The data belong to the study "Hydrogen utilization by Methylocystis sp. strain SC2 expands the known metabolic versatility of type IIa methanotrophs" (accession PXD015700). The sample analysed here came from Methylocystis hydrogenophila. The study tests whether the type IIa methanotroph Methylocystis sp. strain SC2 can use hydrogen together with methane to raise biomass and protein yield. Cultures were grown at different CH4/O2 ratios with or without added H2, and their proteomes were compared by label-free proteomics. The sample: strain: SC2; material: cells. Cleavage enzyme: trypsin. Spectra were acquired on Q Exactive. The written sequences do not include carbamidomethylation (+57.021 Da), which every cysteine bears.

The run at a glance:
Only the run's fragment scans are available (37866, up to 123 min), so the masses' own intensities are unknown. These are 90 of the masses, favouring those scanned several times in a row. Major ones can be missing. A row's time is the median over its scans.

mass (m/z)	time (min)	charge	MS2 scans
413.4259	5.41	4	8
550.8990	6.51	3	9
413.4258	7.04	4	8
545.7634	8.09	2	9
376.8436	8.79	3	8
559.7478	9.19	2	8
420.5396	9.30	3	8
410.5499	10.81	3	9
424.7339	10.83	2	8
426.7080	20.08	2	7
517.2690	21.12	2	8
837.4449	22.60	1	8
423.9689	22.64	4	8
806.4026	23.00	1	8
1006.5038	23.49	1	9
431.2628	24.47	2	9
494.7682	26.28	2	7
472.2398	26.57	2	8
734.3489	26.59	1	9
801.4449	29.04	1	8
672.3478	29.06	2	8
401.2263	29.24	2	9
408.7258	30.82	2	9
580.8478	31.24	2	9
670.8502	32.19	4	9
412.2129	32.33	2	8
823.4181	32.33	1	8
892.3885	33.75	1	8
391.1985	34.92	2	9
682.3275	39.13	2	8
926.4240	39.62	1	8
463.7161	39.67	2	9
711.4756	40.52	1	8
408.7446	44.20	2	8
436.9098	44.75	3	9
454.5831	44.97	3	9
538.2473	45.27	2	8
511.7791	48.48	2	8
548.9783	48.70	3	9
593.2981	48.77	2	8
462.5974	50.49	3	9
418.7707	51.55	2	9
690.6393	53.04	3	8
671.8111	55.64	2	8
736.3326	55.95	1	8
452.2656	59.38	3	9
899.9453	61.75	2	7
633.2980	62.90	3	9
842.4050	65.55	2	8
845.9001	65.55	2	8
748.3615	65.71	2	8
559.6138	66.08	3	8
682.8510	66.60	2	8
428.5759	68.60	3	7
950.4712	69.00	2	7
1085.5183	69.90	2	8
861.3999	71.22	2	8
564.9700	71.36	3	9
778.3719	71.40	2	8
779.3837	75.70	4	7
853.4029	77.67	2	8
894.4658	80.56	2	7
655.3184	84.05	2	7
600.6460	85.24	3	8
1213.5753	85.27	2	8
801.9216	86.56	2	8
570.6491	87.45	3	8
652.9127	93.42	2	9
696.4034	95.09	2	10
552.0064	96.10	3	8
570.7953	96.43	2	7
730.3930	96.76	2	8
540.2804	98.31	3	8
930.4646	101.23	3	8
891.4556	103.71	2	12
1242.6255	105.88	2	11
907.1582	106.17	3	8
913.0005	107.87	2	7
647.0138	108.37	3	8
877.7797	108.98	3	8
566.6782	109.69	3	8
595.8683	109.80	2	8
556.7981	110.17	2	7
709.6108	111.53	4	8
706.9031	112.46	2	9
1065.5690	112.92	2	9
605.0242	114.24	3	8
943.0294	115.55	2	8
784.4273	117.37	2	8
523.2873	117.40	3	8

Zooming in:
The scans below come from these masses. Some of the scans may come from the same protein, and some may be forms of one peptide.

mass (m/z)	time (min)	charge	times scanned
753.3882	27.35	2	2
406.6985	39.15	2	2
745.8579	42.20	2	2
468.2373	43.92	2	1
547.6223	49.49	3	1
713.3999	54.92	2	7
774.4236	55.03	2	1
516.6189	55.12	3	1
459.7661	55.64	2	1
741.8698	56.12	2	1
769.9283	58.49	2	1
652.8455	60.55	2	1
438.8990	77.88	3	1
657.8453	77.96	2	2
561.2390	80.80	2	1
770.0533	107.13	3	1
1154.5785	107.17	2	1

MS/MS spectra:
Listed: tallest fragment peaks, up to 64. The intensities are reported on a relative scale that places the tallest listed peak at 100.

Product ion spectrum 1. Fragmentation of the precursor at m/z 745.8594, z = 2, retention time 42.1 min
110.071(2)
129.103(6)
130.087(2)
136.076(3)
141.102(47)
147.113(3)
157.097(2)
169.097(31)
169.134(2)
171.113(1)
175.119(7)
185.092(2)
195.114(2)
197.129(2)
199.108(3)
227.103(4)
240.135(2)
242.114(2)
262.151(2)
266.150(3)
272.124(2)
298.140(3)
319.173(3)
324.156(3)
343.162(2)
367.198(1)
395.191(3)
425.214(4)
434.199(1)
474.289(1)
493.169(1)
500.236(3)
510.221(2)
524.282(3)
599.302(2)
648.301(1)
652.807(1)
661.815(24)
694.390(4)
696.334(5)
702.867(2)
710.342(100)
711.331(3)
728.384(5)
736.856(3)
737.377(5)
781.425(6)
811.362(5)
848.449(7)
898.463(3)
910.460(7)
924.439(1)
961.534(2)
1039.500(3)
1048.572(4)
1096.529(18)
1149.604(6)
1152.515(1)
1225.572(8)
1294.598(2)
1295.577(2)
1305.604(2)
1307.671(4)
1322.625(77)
Fragment matches: y1 175.119, y2 262.151, y3 425.214, y4 524.282, y6 694.390, y7 781.425, y8 910.460, y9 1039.500, y10 1096.529, y11 1225.572, y12 1322.625, y12++ 661.815, y13++ 710.342, b2 169.097, b3 266.150, b4 395.191, y12-NH3 1305.604, y12-H2O++ 652.807, b5-H2O 434.199, a2 141.102, a4 367.198, prec-H2O++ 736.856, internal GL 171.113, internal PP 195.114, internal PE-CO 199.108, internal PE 227.103, internal PPE 324.156, internal PPEGE 510.221, immonium Y 136.076
Candidate: APPEGEESGLVYSR
Probability: 99%
From: Cystathionine gamma-synthase family protein (F7D13_05360, A0ABX6EH84, Methylocystis rosea)
Probable co-eluting peptide: VPAANNIYVDDSGR (2+), giving b2 197.129, y3 319.173, y7 811.362, y8 924.439, y12 1294.598

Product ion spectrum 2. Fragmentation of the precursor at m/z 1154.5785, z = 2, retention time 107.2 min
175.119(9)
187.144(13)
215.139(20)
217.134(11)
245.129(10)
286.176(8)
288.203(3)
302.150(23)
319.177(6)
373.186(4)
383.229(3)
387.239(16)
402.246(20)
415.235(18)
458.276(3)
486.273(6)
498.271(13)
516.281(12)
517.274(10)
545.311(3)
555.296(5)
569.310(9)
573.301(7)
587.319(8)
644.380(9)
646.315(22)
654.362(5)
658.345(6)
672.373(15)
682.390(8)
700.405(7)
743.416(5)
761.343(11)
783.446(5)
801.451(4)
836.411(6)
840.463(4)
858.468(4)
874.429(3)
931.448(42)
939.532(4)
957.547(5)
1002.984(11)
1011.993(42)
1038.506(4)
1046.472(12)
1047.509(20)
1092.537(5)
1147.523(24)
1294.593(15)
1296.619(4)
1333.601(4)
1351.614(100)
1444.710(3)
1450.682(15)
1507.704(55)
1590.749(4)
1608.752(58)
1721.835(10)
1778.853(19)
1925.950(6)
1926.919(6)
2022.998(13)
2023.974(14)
Fragment matches: y1 175.119, y2 288.203, y3 402.246, y4 517.274, y5 646.315, y6 761.343, y7 874.429, y8 931.448, y9 1046.472, y10 1147.523, y11 1294.593, y12 1351.614, y13 1450.682, y14 1507.704, y15 1608.752, y16 1721.835, y17 1778.853, y19++ 1011.993, y20++ 1047.509, b2 215.139, b3 286.176, b4 383.229, b6 587.319, b7 700.405, b8 801.451, b9 858.468, b10 957.547, y12-H2O 1333.601, y15-H2O 1590.749, y19-H2O++ 1002.984, y20-H2O++ 1038.506, b6-H2O 569.310, b7-H2O 682.390, b8-H2O 783.446, b9-H2O 840.463, b10-H2O 939.532, a2 187.144, internal PF-CO 217.134, internal PF 245.129, internal PFG 302.150, internal APFG 373.186, internal PFGL 415.235, internal PFGLT 516.281, internal PFGLTG 573.301
Candidate: TLAPFGLTGVGFTN(deam)GLDEDNIR
Probability: 99%
From: Cystathionine gamma-synthase family protein (F7D13_05360, A0ABX6EH84, Methylocystis rosea)

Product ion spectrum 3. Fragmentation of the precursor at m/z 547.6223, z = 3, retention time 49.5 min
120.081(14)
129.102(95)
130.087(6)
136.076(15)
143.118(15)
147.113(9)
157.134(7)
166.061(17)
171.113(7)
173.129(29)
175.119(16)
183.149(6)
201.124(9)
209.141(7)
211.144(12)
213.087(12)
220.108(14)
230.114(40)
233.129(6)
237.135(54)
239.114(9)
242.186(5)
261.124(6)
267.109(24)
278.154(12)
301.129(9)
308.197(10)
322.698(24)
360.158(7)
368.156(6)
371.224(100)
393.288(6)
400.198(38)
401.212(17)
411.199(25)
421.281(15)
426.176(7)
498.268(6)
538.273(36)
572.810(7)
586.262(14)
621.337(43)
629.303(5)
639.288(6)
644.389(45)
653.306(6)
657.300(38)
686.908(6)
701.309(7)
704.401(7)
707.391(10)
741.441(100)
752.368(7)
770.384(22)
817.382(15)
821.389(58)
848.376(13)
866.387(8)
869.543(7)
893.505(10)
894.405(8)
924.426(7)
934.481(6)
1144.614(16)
Fragment matches: y1 175.119, y3 401.212, y4 538.273, y5 653.306, y7 821.389, y7++ 411.199, y8 934.481, y10 1144.614, y10++ 572.810, y11++ 621.337, b2 237.135, b3 400.198, b6 707.391, y4-NH3++ 261.124, a2 209.141, internal PPL 308.197, internal PPLL 421.281, immonium Y 136.076
Candidate: VHYPPLLPADHPER
Probability: 99%
From: Cystathionine gamma-synthase family protein (F7D13_05360, A0ABX6EH84, Methylocystis rosea)
Probable co-eluting peptide: HETFAALKPPFKPR (3+), giving b2 267.109, b3 368.156, b5 586.262, y5 644.389, b6 657.300, y6 741.441, b7 770.384

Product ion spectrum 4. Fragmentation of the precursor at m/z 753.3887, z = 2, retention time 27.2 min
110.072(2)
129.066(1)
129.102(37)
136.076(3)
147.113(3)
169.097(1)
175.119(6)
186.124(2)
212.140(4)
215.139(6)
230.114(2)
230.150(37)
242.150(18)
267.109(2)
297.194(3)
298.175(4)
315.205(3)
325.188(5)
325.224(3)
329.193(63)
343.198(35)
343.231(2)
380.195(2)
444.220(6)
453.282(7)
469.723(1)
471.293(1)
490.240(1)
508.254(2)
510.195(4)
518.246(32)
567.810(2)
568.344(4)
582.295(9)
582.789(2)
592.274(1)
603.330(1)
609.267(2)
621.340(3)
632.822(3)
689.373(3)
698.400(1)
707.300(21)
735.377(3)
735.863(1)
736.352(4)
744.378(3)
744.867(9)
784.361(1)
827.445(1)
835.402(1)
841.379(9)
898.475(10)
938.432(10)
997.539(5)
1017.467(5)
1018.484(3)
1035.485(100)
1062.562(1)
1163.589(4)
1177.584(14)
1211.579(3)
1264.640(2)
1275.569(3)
Fragment matches: y1 175.119, y3 329.193, y4 444.220, y7 784.361, y8 841.379, y9 938.432, y9++ 469.723, y10 1035.485, y10++ 518.246, y11 1163.589, y11++ 582.295, y12 1264.640, y12++ 632.822, b2 129.066, b3 242.150, b4 343.198, b5 471.293, b6 568.344, b11 1062.562, b12 1177.584, y10-H2O 1017.467, b4-H2O 325.188, b5-H2O 453.282, a4 315.205, prec-H2O++ 744.378, prec-NH3++ 744.867, internal TK-H2O 212.140, internal LT 215.139, internal TK 230.150, internal LTK-H2O 325.224, internal LTK 343.231, internal PGPQ 380.195, internal PPGPQD 592.274
Candidate: GALTKPPGPQDDPGR
Probability: 99%
From: M15 family metallopeptidase (F7D13_08965, A0ABX6EJN6, Methylocystis rosea)

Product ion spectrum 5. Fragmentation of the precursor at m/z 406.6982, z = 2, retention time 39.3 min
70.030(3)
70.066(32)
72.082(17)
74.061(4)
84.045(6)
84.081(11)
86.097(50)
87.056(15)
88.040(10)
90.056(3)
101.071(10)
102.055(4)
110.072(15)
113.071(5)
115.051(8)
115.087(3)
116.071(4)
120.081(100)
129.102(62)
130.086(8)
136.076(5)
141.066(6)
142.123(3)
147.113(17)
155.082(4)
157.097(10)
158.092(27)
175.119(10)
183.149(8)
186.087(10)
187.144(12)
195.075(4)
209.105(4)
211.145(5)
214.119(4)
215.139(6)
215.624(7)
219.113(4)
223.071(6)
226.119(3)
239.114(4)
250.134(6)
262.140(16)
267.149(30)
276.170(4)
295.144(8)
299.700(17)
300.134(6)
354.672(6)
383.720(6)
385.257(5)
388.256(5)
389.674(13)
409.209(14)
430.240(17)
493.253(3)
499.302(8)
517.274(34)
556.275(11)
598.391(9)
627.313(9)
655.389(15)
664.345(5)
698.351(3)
Fragment matches: y1 147.113, y2 262.140, y3 409.209, y4 556.275, y5 627.313, y6 698.351, b2 186.087, y1-H2O 129.102, y1-NH3 130.086, b3-H2O 239.114, a1 87.056, a2 158.092, immonium K-NH3 84.081, immonium D 88.040, immonium F 120.081
Candidate: NAAFFDK
Probability: 99%
From: M15 family metallopeptidase (F7D13_08965, A0ABX6EJN6, Methylocystis rosea)

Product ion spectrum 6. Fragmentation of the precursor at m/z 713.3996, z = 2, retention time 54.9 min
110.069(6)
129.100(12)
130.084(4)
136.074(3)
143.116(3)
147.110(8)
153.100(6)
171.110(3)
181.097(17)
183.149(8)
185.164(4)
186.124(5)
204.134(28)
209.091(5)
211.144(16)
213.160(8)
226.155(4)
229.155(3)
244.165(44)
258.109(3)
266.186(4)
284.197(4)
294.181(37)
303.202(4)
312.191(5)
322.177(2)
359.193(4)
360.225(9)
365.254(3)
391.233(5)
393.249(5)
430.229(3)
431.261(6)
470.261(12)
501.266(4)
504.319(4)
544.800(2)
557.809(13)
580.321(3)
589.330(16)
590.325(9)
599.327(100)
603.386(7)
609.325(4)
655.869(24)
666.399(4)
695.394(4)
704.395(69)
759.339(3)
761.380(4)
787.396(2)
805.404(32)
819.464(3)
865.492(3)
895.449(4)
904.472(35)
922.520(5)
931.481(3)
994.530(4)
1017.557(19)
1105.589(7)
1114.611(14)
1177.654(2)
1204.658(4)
Fragment matches: nothing assigned
Candidate: unassigned

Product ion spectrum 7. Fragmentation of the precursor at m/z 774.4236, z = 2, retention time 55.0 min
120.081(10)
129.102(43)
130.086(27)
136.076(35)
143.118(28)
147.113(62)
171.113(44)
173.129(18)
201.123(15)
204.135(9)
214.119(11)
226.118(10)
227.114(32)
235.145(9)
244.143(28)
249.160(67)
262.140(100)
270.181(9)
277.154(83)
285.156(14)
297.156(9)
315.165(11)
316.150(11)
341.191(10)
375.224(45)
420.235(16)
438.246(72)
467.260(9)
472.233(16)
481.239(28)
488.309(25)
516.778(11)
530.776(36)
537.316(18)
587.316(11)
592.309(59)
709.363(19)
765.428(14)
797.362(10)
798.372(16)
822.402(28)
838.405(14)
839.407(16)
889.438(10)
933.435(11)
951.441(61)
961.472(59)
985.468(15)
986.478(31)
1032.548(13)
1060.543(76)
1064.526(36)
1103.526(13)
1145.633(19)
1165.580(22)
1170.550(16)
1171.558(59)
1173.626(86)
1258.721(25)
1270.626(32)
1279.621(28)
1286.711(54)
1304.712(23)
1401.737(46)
Fragment matches: y1 147.113, y2 262.140, y3 375.224, y4 488.309, y12 1304.712, b2 244.143, b3 341.191, b9 961.472, b9++ 481.239, b10 1060.543, b10++ 530.776, b11 1173.626, b11++ 587.316, b12 1286.711, b13 1401.737, y1-H2O 129.102, y1-NH3 130.086, b2-NH3 227.114, b9-H2O++ 472.233, a10 1032.548, a11 1145.633, a12 1258.721, prec-H2O++ 765.428, internal LY-CO 249.160, internal LY 277.154, immonium Y 136.076
Candidate: SRPLYGGTEVLIDK
Probability: 99%
From: Cystathionine gamma-synthase family protein (F7D13_05360, A0ABX6EH84, Methylocystis rosea)

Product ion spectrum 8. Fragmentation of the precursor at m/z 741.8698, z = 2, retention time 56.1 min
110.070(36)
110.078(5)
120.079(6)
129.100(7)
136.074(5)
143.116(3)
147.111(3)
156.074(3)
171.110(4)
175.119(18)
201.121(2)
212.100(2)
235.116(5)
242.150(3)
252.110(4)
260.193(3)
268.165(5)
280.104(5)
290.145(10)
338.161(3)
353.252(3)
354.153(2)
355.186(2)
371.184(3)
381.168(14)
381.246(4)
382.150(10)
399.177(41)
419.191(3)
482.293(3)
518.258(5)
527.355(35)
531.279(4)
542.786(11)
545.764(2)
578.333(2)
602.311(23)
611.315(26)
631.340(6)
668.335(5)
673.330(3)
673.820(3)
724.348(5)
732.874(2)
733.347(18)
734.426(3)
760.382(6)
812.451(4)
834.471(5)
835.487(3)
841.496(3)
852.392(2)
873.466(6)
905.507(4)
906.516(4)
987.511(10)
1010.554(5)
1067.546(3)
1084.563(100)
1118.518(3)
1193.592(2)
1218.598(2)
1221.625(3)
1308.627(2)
Fragment matches: y1 175.119, y2 290.145, y3 419.191, y4 518.258, y5 631.340, y6 760.382, y7 873.466, y8 987.511, y9 1084.563, y9++ 542.786, y10 1221.625, y10++ 611.315, y11++ 668.335, b3 399.177, b7 852.392, b10 1193.592, b11 1308.627, y9-NH3 1067.546, y10-H2O++ 602.311, b3-H2O 381.168, b3-NH3 382.150, a3 371.184, internal NH 252.110, immonium H 110.070, immonium F 120.079
Candidate: FNHPNLEIVEDR
Probability: 99%
From: Cystathionine gamma-synthase family protein (F7D13_05360, A0ABX6EH84, Methylocystis rosea)

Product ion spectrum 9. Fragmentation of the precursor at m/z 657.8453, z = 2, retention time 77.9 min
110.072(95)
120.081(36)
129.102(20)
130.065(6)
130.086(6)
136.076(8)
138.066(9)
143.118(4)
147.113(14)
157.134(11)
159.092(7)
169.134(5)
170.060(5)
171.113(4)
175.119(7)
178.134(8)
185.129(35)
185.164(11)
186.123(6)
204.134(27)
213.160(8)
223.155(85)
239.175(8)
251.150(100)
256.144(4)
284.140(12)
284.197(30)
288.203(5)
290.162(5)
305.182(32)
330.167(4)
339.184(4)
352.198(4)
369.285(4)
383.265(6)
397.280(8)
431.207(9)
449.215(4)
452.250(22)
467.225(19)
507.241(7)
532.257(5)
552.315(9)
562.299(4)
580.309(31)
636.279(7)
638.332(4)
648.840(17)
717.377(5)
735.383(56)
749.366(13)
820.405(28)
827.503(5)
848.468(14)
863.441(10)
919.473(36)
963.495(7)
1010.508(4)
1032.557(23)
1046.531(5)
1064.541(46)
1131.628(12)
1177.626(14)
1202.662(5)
Fragment matches: y1 147.113, y2 204.134, y3 305.182, y4 452.250, y5 638.332, y6 735.383, y7 848.468, y8 963.495, y9 1064.541, y10 1177.626, b2 251.150, b3 352.198, b4 467.225, b5 580.309, b6++ 339.184, b7 863.441, b8 1010.508, y1-H2O 129.102, y1-NH3 130.086, y2-H2O 186.123, y6-H2O 717.377, y9-H2O 1046.531, b4-H2O 449.215, b5-H2O 562.299, a2 223.155, a5 552.315, prec-H2O++ 648.840, internal PW-CO 256.144, internal PW 284.140, internal LTD 330.167, internal PWF 431.207, internal PWFT 532.257, immonium H 110.072, immonium F 120.081, immonium W 159.092
Candidate: HLTDIPWFTGK
Probability: 99%
From: M15 family metallopeptidase (F7D13_08965, A0ABX6EJN6, Methylocystis rosea)
Probable co-eluting peptide: IAVIVALESTGDK (2+), giving b2 185.129, b3 284.197, b4 397.280, y5 507.241, y7 749.366, y8 820.405, y9 919.473, y10 1032.557, y11 1131.628, y12 1202.662

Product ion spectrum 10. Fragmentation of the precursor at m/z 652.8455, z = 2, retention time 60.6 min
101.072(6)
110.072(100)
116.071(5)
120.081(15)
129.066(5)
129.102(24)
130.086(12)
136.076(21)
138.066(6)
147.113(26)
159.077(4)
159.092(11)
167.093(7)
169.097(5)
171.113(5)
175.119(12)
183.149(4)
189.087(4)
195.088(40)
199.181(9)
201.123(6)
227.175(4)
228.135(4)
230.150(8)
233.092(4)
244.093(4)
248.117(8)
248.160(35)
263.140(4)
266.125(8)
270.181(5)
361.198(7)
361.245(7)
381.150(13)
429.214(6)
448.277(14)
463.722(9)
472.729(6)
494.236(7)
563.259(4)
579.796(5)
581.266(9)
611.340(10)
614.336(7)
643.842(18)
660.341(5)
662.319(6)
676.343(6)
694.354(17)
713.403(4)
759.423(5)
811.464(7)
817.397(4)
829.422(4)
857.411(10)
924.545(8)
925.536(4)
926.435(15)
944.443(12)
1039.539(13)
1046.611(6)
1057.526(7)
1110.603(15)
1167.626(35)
Fragment matches: y1 147.113, y2 248.160, y3 361.245, y4 448.277, y5 611.340, y7 811.464, y8 924.545, y10 1110.603, y11 1167.626, b2 195.088, b3 266.125, b4 381.150, b5 494.236, b6 581.266, b7 694.354, b8 857.411, b8++ 429.214, b9 944.443, b9++ 472.729, b10 1057.526, b11++ 579.796, y1-H2O 129.102, y1-NH3 130.086, y2-H2O 230.150, b3-H2O 248.117, b6-H2O 563.259, b7-H2O 676.343, b9-H2O 926.435, b9-H2O++ 463.722, b10-H2O 1039.539, a2 167.093, a8 829.422, prec-H2O++ 643.842, internal GA-CO 101.072, internal GA 129.066, internal LS 201.123, internal GAD 244.093, immonium H 110.072, immonium Y 136.076
Candidate: HGADLSLYSLTK
Probability: 99%
From: Cystathionine gamma-synthase family protein (F7D13_05360, A0ABX6EH84, Methylocystis rosea)

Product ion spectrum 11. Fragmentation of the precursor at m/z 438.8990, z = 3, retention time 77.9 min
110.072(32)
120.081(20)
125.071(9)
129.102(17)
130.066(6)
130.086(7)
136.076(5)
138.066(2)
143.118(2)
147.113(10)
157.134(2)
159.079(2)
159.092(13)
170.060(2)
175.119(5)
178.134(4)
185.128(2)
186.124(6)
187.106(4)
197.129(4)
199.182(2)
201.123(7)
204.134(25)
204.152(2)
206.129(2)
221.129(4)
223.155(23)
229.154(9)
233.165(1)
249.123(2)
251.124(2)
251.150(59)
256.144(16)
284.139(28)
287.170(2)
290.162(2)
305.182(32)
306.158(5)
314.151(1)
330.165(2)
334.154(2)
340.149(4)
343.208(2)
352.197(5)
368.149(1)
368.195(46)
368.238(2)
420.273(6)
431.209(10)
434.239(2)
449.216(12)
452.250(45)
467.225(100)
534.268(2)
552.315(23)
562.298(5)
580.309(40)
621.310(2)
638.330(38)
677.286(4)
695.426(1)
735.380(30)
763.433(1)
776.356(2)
The same neutral mass as scan 9, at another charge and at about the same time. Recurring here: scan 9's b4, b5, y1, y2, y3, y4, y5 and y6.
Fragment matches: y1 147.113, y2 204.134, y3 305.182, y4 452.250, y5 638.330, y6 735.380, y6++ 368.195, b2 251.150, b3 352.197, b4 467.225, b5 580.309, y1-H2O 129.102, y1-NH3 130.086, y2-H2O 186.124, y2-NH3 187.106, y3-H2O 287.170, y4-H2O 434.239, b4-H2O 449.216, b5-H2O 562.298, a2 223.155, a5 552.315, internal FT-CO 221.129, internal FT 249.123, internal PW-CO 256.144, internal PW 284.139, internal WF-CO 306.158, internal LTD 330.165, internal WF 334.154, internal PWF 431.209, immonium H 110.072, immonium F 120.081, immonium W 159.092
Candidate: HLTDIPWFTGK
Probability: 99%
From: M15 family metallopeptidase (F7D13_08965, A0ABX6EJN6, Methylocystis rosea)

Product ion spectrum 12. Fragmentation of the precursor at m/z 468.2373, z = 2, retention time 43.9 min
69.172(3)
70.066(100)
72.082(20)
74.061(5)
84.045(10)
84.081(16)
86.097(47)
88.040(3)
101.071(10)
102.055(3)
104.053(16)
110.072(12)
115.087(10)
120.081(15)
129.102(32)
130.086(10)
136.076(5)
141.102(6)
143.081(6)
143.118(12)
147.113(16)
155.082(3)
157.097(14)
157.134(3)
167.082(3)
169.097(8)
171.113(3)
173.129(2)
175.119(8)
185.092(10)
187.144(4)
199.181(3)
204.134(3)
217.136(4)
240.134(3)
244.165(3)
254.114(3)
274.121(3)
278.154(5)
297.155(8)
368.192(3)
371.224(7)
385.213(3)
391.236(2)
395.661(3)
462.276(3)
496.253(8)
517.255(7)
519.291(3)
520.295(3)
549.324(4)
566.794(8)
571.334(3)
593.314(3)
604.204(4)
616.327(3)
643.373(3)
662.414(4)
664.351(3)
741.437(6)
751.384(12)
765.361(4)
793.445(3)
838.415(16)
Fragment matches: y1 147.113, y2 278.154, y3 391.236, y4 462.276, y5 593.314, y6 664.351, y7 751.384, y8 838.415, b2 185.092, y1-H2O 129.102, y1-NH3 130.086, b2-H2O 167.082, b3-H2O 254.114, a2 157.097, internal AMA 274.121, immonium P 70.066, immonium K-NH3 84.081, immonium L/I 86.097, immonium M 104.053
Candidate: PSSAMALMK
Probability: 99%
From: Leucyl aminopeptidase family protein (EHO51_04565, A0A3G8M268, Methylocystis rosea)

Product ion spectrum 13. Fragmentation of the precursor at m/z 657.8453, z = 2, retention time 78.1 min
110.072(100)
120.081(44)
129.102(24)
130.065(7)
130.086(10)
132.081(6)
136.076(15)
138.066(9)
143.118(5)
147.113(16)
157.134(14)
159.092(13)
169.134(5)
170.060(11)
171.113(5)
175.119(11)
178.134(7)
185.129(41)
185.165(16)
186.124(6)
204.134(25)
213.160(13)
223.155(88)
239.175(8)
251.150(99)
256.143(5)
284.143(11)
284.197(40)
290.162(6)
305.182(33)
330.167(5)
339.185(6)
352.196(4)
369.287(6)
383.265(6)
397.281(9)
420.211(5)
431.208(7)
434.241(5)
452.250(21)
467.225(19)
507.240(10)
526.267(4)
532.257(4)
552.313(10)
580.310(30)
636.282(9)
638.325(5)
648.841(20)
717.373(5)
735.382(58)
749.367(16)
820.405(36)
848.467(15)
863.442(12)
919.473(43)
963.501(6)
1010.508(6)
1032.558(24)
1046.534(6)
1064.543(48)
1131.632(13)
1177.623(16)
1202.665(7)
The same precursor as scan 9 and at about the same time. Recurring here: scan 9's y3, y4, y5, y6, y7, y8, y9 and y10.
Fragment matches: y1 147.113, y2 204.134, y3 305.182, y4 452.250, y5 638.325, y6 735.382, y7 848.467, y8 963.501, y9 1064.543, y10 1177.623, b2 251.150, b3 352.196, b4 467.225, b5 580.310, b6++ 339.185, b7 863.442, b8 1010.508, y1-H2O 129.102, y1-NH3 130.086, y2-H2O 186.124, y4-H2O 434.241, y6-H2O 717.373, y9-H2O 1046.534, a2 223.155, a5 552.313, prec-H2O++ 648.841, internal LTD 330.167, internal PWF 431.208, internal PWFT 532.257, immonium H 110.072, immonium F 120.081, immonium W 159.092
Candidate: HLTDIPWFTGK
Probability: 99%
From: M15 family metallopeptidase (F7D13_08965, A0ABX6EJN6, Methylocystis rosea)
Probable co-eluting peptide: IAVIVALESTGDK (2+), giving b2 185.129, b3 284.197, b4 397.281, y4 420.211, y5 507.240, y6 636.282, y7 749.367, y8 820.405, y9 919.473, y10 1032.558, y11 1131.632, y12 1202.665

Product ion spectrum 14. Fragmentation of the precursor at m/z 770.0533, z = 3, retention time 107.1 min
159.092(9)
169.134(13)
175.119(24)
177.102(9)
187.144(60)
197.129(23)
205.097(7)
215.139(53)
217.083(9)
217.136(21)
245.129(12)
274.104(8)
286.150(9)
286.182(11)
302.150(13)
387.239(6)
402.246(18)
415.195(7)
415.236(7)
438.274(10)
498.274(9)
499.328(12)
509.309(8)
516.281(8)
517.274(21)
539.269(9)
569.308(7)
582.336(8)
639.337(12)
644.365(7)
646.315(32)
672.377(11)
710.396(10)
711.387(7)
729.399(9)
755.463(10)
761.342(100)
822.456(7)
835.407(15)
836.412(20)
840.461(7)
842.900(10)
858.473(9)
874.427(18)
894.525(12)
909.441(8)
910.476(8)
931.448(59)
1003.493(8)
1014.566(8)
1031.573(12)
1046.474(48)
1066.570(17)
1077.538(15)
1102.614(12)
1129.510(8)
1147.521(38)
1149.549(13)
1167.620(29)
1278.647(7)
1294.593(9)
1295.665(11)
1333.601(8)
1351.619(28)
The same neutral mass as scan 2, in a different charge state and at about the same time. The peaks in common include scan 2's y5, y6, y7, y8, y9, y10, y11 and y12.
Fragment matches: y1 175.119, y3 402.246, y4 517.274, y5 646.315, y6 761.342, y7 874.427, y8 931.448, y9 1046.474, y10 1147.521, y11 1294.593, y12 1351.619, b2 215.139, b9 858.473, b11 1014.566, y10-H2O 1129.510, y12-H2O 1333.601, b2-H2O 197.129, b6-H2O 569.308, b9-H2O 840.461, a2 187.144, internal FG-CO 177.102, internal FG 205.097, internal TN(deam) 217.083, internal PF-CO 217.136, internal PF 245.129, internal TN(deam)G 274.104, internal PFG 302.150, internal PFGL 415.236, internal PFGLT 516.281
Candidate: TLAPFGLTGVGFTN(deam)GLDEDNIR
Probability: 99%
From: Cystathionine gamma-synthase family protein (F7D13_05360, A0ABX6EH84, Methylocystis rosea)

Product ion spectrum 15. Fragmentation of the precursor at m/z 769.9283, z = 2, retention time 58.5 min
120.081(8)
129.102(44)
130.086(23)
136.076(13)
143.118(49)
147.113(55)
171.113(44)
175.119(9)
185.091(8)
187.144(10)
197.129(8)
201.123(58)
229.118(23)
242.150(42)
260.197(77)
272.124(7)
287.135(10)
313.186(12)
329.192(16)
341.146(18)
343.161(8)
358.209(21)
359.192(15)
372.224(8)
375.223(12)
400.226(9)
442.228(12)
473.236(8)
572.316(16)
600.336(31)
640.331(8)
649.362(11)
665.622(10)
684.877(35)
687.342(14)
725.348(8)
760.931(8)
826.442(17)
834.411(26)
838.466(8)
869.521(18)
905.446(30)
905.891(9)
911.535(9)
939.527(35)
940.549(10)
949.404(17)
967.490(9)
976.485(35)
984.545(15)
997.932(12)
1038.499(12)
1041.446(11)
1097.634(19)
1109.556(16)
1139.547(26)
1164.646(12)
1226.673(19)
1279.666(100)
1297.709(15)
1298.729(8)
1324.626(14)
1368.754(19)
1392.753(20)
Fragment matches: y1 147.113, y2 260.197, y3 375.223, y5 600.336, y7 869.521, y8 984.545, y9 1097.634, y10 1226.673, y11 1297.709, y11++ 649.362, y12 1368.754, y12++ 684.877, b2 171.113, b3 242.150, b4 313.186, b5 442.228, b8 826.442, b9 939.527, b11 1164.646, b12 1279.666, b12++ 640.331, b13 1392.753, y1-H2O 129.102, y1-NH3 130.086, a2 143.118, a9 911.535, prec-H2O++ 760.931, internal ID-CO 201.123, internal ID 229.118, internal AAE 272.124, internal PQD 341.146
Candidate: AVAAEIDRLPQDIK
Probability: 99%
From: M15 family metallopeptidase (F7D13_08965, A0ABX6EJN6, Methylocystis rosea)

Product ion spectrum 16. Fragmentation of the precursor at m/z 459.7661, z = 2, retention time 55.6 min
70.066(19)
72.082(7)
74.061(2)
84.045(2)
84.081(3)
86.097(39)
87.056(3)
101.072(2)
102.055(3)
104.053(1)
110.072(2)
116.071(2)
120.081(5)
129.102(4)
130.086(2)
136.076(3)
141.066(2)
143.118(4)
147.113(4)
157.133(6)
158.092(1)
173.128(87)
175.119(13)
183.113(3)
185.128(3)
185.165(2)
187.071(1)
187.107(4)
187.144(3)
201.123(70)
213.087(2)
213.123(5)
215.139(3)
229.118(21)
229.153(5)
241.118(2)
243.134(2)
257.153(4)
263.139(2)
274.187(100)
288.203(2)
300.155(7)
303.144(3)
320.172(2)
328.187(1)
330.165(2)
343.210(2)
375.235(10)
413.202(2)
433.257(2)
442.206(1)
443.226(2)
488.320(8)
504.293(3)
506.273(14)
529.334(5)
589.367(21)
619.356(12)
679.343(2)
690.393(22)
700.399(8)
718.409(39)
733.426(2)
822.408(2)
Fragment matches: y1 175.119, y2 288.203, y3 375.235, y4 488.320, y5 589.367, y6 718.409, b2 201.123, b3 330.165, y1-NH3 158.092, y6-H2O 700.399, b2-H2O 183.113, b4-H2O 413.202, a2 173.128, internal TL-CO 187.144, internal TL 215.139, internal LE 243.134, immonium T 74.061, immonium E-H2O 84.045, immonium L/I 86.097, immonium E 102.055
Candidate: SLETLSLR
Probability: 99%
From: Cystathionine gamma-synthase family protein (F7D13_05360, A0ABX6EH84, Methylocystis rosea)

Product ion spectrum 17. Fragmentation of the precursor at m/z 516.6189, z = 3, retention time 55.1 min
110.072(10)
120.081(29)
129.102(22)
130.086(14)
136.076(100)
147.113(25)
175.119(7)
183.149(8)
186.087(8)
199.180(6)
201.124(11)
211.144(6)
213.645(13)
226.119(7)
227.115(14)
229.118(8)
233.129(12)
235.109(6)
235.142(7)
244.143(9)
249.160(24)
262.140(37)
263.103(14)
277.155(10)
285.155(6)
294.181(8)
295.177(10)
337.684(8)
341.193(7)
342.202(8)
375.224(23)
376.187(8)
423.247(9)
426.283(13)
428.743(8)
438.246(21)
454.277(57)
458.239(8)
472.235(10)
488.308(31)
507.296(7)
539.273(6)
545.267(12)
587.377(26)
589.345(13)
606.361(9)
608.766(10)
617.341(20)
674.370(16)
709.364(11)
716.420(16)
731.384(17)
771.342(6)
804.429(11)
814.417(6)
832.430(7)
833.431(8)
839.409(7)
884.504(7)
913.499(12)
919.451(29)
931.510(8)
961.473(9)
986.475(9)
The same neutral mass as scan 7, in a different charge state and at about the same time. The peaks in common include scan 7's b2, b3, b9, y1, y2, y3 and y4.
Fragment matches: y1 147.113, y2 262.140, y3 375.224, y4 488.308, y5 587.377, y6 716.420, y9 931.510, b2 244.143, b3 341.193, b4 454.277, b5 617.341, b6++ 337.684, b7 731.384, b8 832.430, b9 961.473, y1-H2O 129.102, y1-NH3 130.086, y8-H2O++ 428.743, y9-H2O 913.499, y10-NH3++ 539.273, b2-NH3 227.115, b8-H2O 814.417, b9-H2O++ 472.235, a4 426.283, a5 589.345, internal PL-CO 183.149, internal EV-CO 201.124, internal PL 211.144, internal EV 229.118, internal LY-CO 249.160, internal LY 277.155, internal EVL 342.202, immonium Y 136.076
Candidate: SRPLYGGTEVLIDK
Probability: 99%
From: Cystathionine gamma-synthase family protein (F7D13_05360, A0ABX6EH84, Methylocystis rosea)

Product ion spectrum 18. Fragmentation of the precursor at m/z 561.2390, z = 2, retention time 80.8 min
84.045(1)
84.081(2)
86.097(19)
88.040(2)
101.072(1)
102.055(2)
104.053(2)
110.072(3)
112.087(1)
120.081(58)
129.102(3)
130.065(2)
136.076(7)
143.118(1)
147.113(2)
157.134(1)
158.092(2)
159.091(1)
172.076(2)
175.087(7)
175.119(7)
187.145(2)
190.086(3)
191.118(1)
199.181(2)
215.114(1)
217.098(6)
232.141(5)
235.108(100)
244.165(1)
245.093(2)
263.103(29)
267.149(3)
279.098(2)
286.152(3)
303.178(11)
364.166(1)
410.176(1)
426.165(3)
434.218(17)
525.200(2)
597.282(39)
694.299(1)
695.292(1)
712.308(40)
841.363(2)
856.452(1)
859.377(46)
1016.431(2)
Fragment matches: y1 175.119, y2 232.141, y3 303.178, y4 434.218, y5 597.282, y6 712.308, y7 859.377, b2 263.103, b3 410.176, b4 525.200, y1-NH3 158.092, y2-NH3 215.114, y3-NH3 286.152, y6-H2O 694.299, y7-H2O 841.363, b2-H2O 245.093, a1 88.040, a2 235.108, internal DY 279.098, internal FDY 426.165, immonium M 104.053, immonium R-NH3 112.087, immonium F 120.081, immonium Y 136.076
Candidate: DFFDYMAGR
Probability: 99%
From: Cystathionine gamma-synthase family protein (F7D13_05360, A0ABX6EH84, Methylocystis rosea)

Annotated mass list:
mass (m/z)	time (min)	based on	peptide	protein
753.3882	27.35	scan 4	GALTKPPGPQDDPGR	M15 family metallopeptidase (A0ABX6EJN6)
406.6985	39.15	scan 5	NAAFFDK	M15 family metallopeptidase (A0ABX6EJN6)
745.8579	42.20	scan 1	APPEGEESGLVYSR	Cystathionine gamma-synthase family protein (A0ABX6EH84)
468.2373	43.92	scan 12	PSSAMALMK	Leucyl aminopeptidase family protein (A0A3G8M268)
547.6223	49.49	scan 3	VHYPPLLPADHPER	Cystathionine gamma-synthase family protein (A0ABX6EH84)
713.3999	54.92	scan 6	unknown	-
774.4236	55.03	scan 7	SRPLYGGTEVLIDK	Cystathionine gamma-synthase family protein (A0ABX6EH84)
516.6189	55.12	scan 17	SRPLYGGTEVLIDK	Cystathionine gamma-synthase family protein (A0ABX6EH84)
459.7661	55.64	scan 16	SLETLSLR	Cystathionine gamma-synthase family protein (A0ABX6EH84)
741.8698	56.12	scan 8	FNHPNLEIVEDR	Cystathionine gamma-synthase family protein (A0ABX6EH84)
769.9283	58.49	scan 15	AVAAEIDRLPQDIK	M15 family metallopeptidase (A0ABX6EJN6)
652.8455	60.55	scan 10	HGADLSLYSLTK	Cystathionine gamma-synthase family protein (A0ABX6EH84)
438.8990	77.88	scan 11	HLTDIPWFTGK	M15 family metallopeptidase (A0ABX6EJN6)
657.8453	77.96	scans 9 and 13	HLTDIPWFTGK	M15 family metallopeptidase (A0ABX6EJN6)
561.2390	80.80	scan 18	DFFDYMAGR	Cystathionine gamma-synthase family protein (A0ABX6EH84)
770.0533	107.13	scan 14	TLAPFGLTGVGFTN(deam)GLDEDNIR	Cystathionine gamma-synthase family protein (A0ABX6EH84)
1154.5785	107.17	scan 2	TLAPFGLTGVGFTN(deam)GLDEDNIR	Cystathionine gamma-synthase family protein (A0ABX6EH84)

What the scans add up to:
- Scans 1, 2, 3, 7, 8, 10, 14, 16, 17 and 18: 8 peptides of Cystathionine gamma-synthase family protein (F7D13_05360, A0ABX6EH84, Methylocystis rosea). These scans cover residues 56-64, 66-91, 128-163, 230-241, 286-293 and 317-330 of its 425 residues.
- Scans 4, 5, 9, 11, 13 and 15: 4 peptides of M15 family metallopeptidase (F7D13_08965, A0ABX6EJN6, Methylocystis rosea). These scans cover residues 80-94, 97-103, 116-126 and 141-154 of its 248 residues.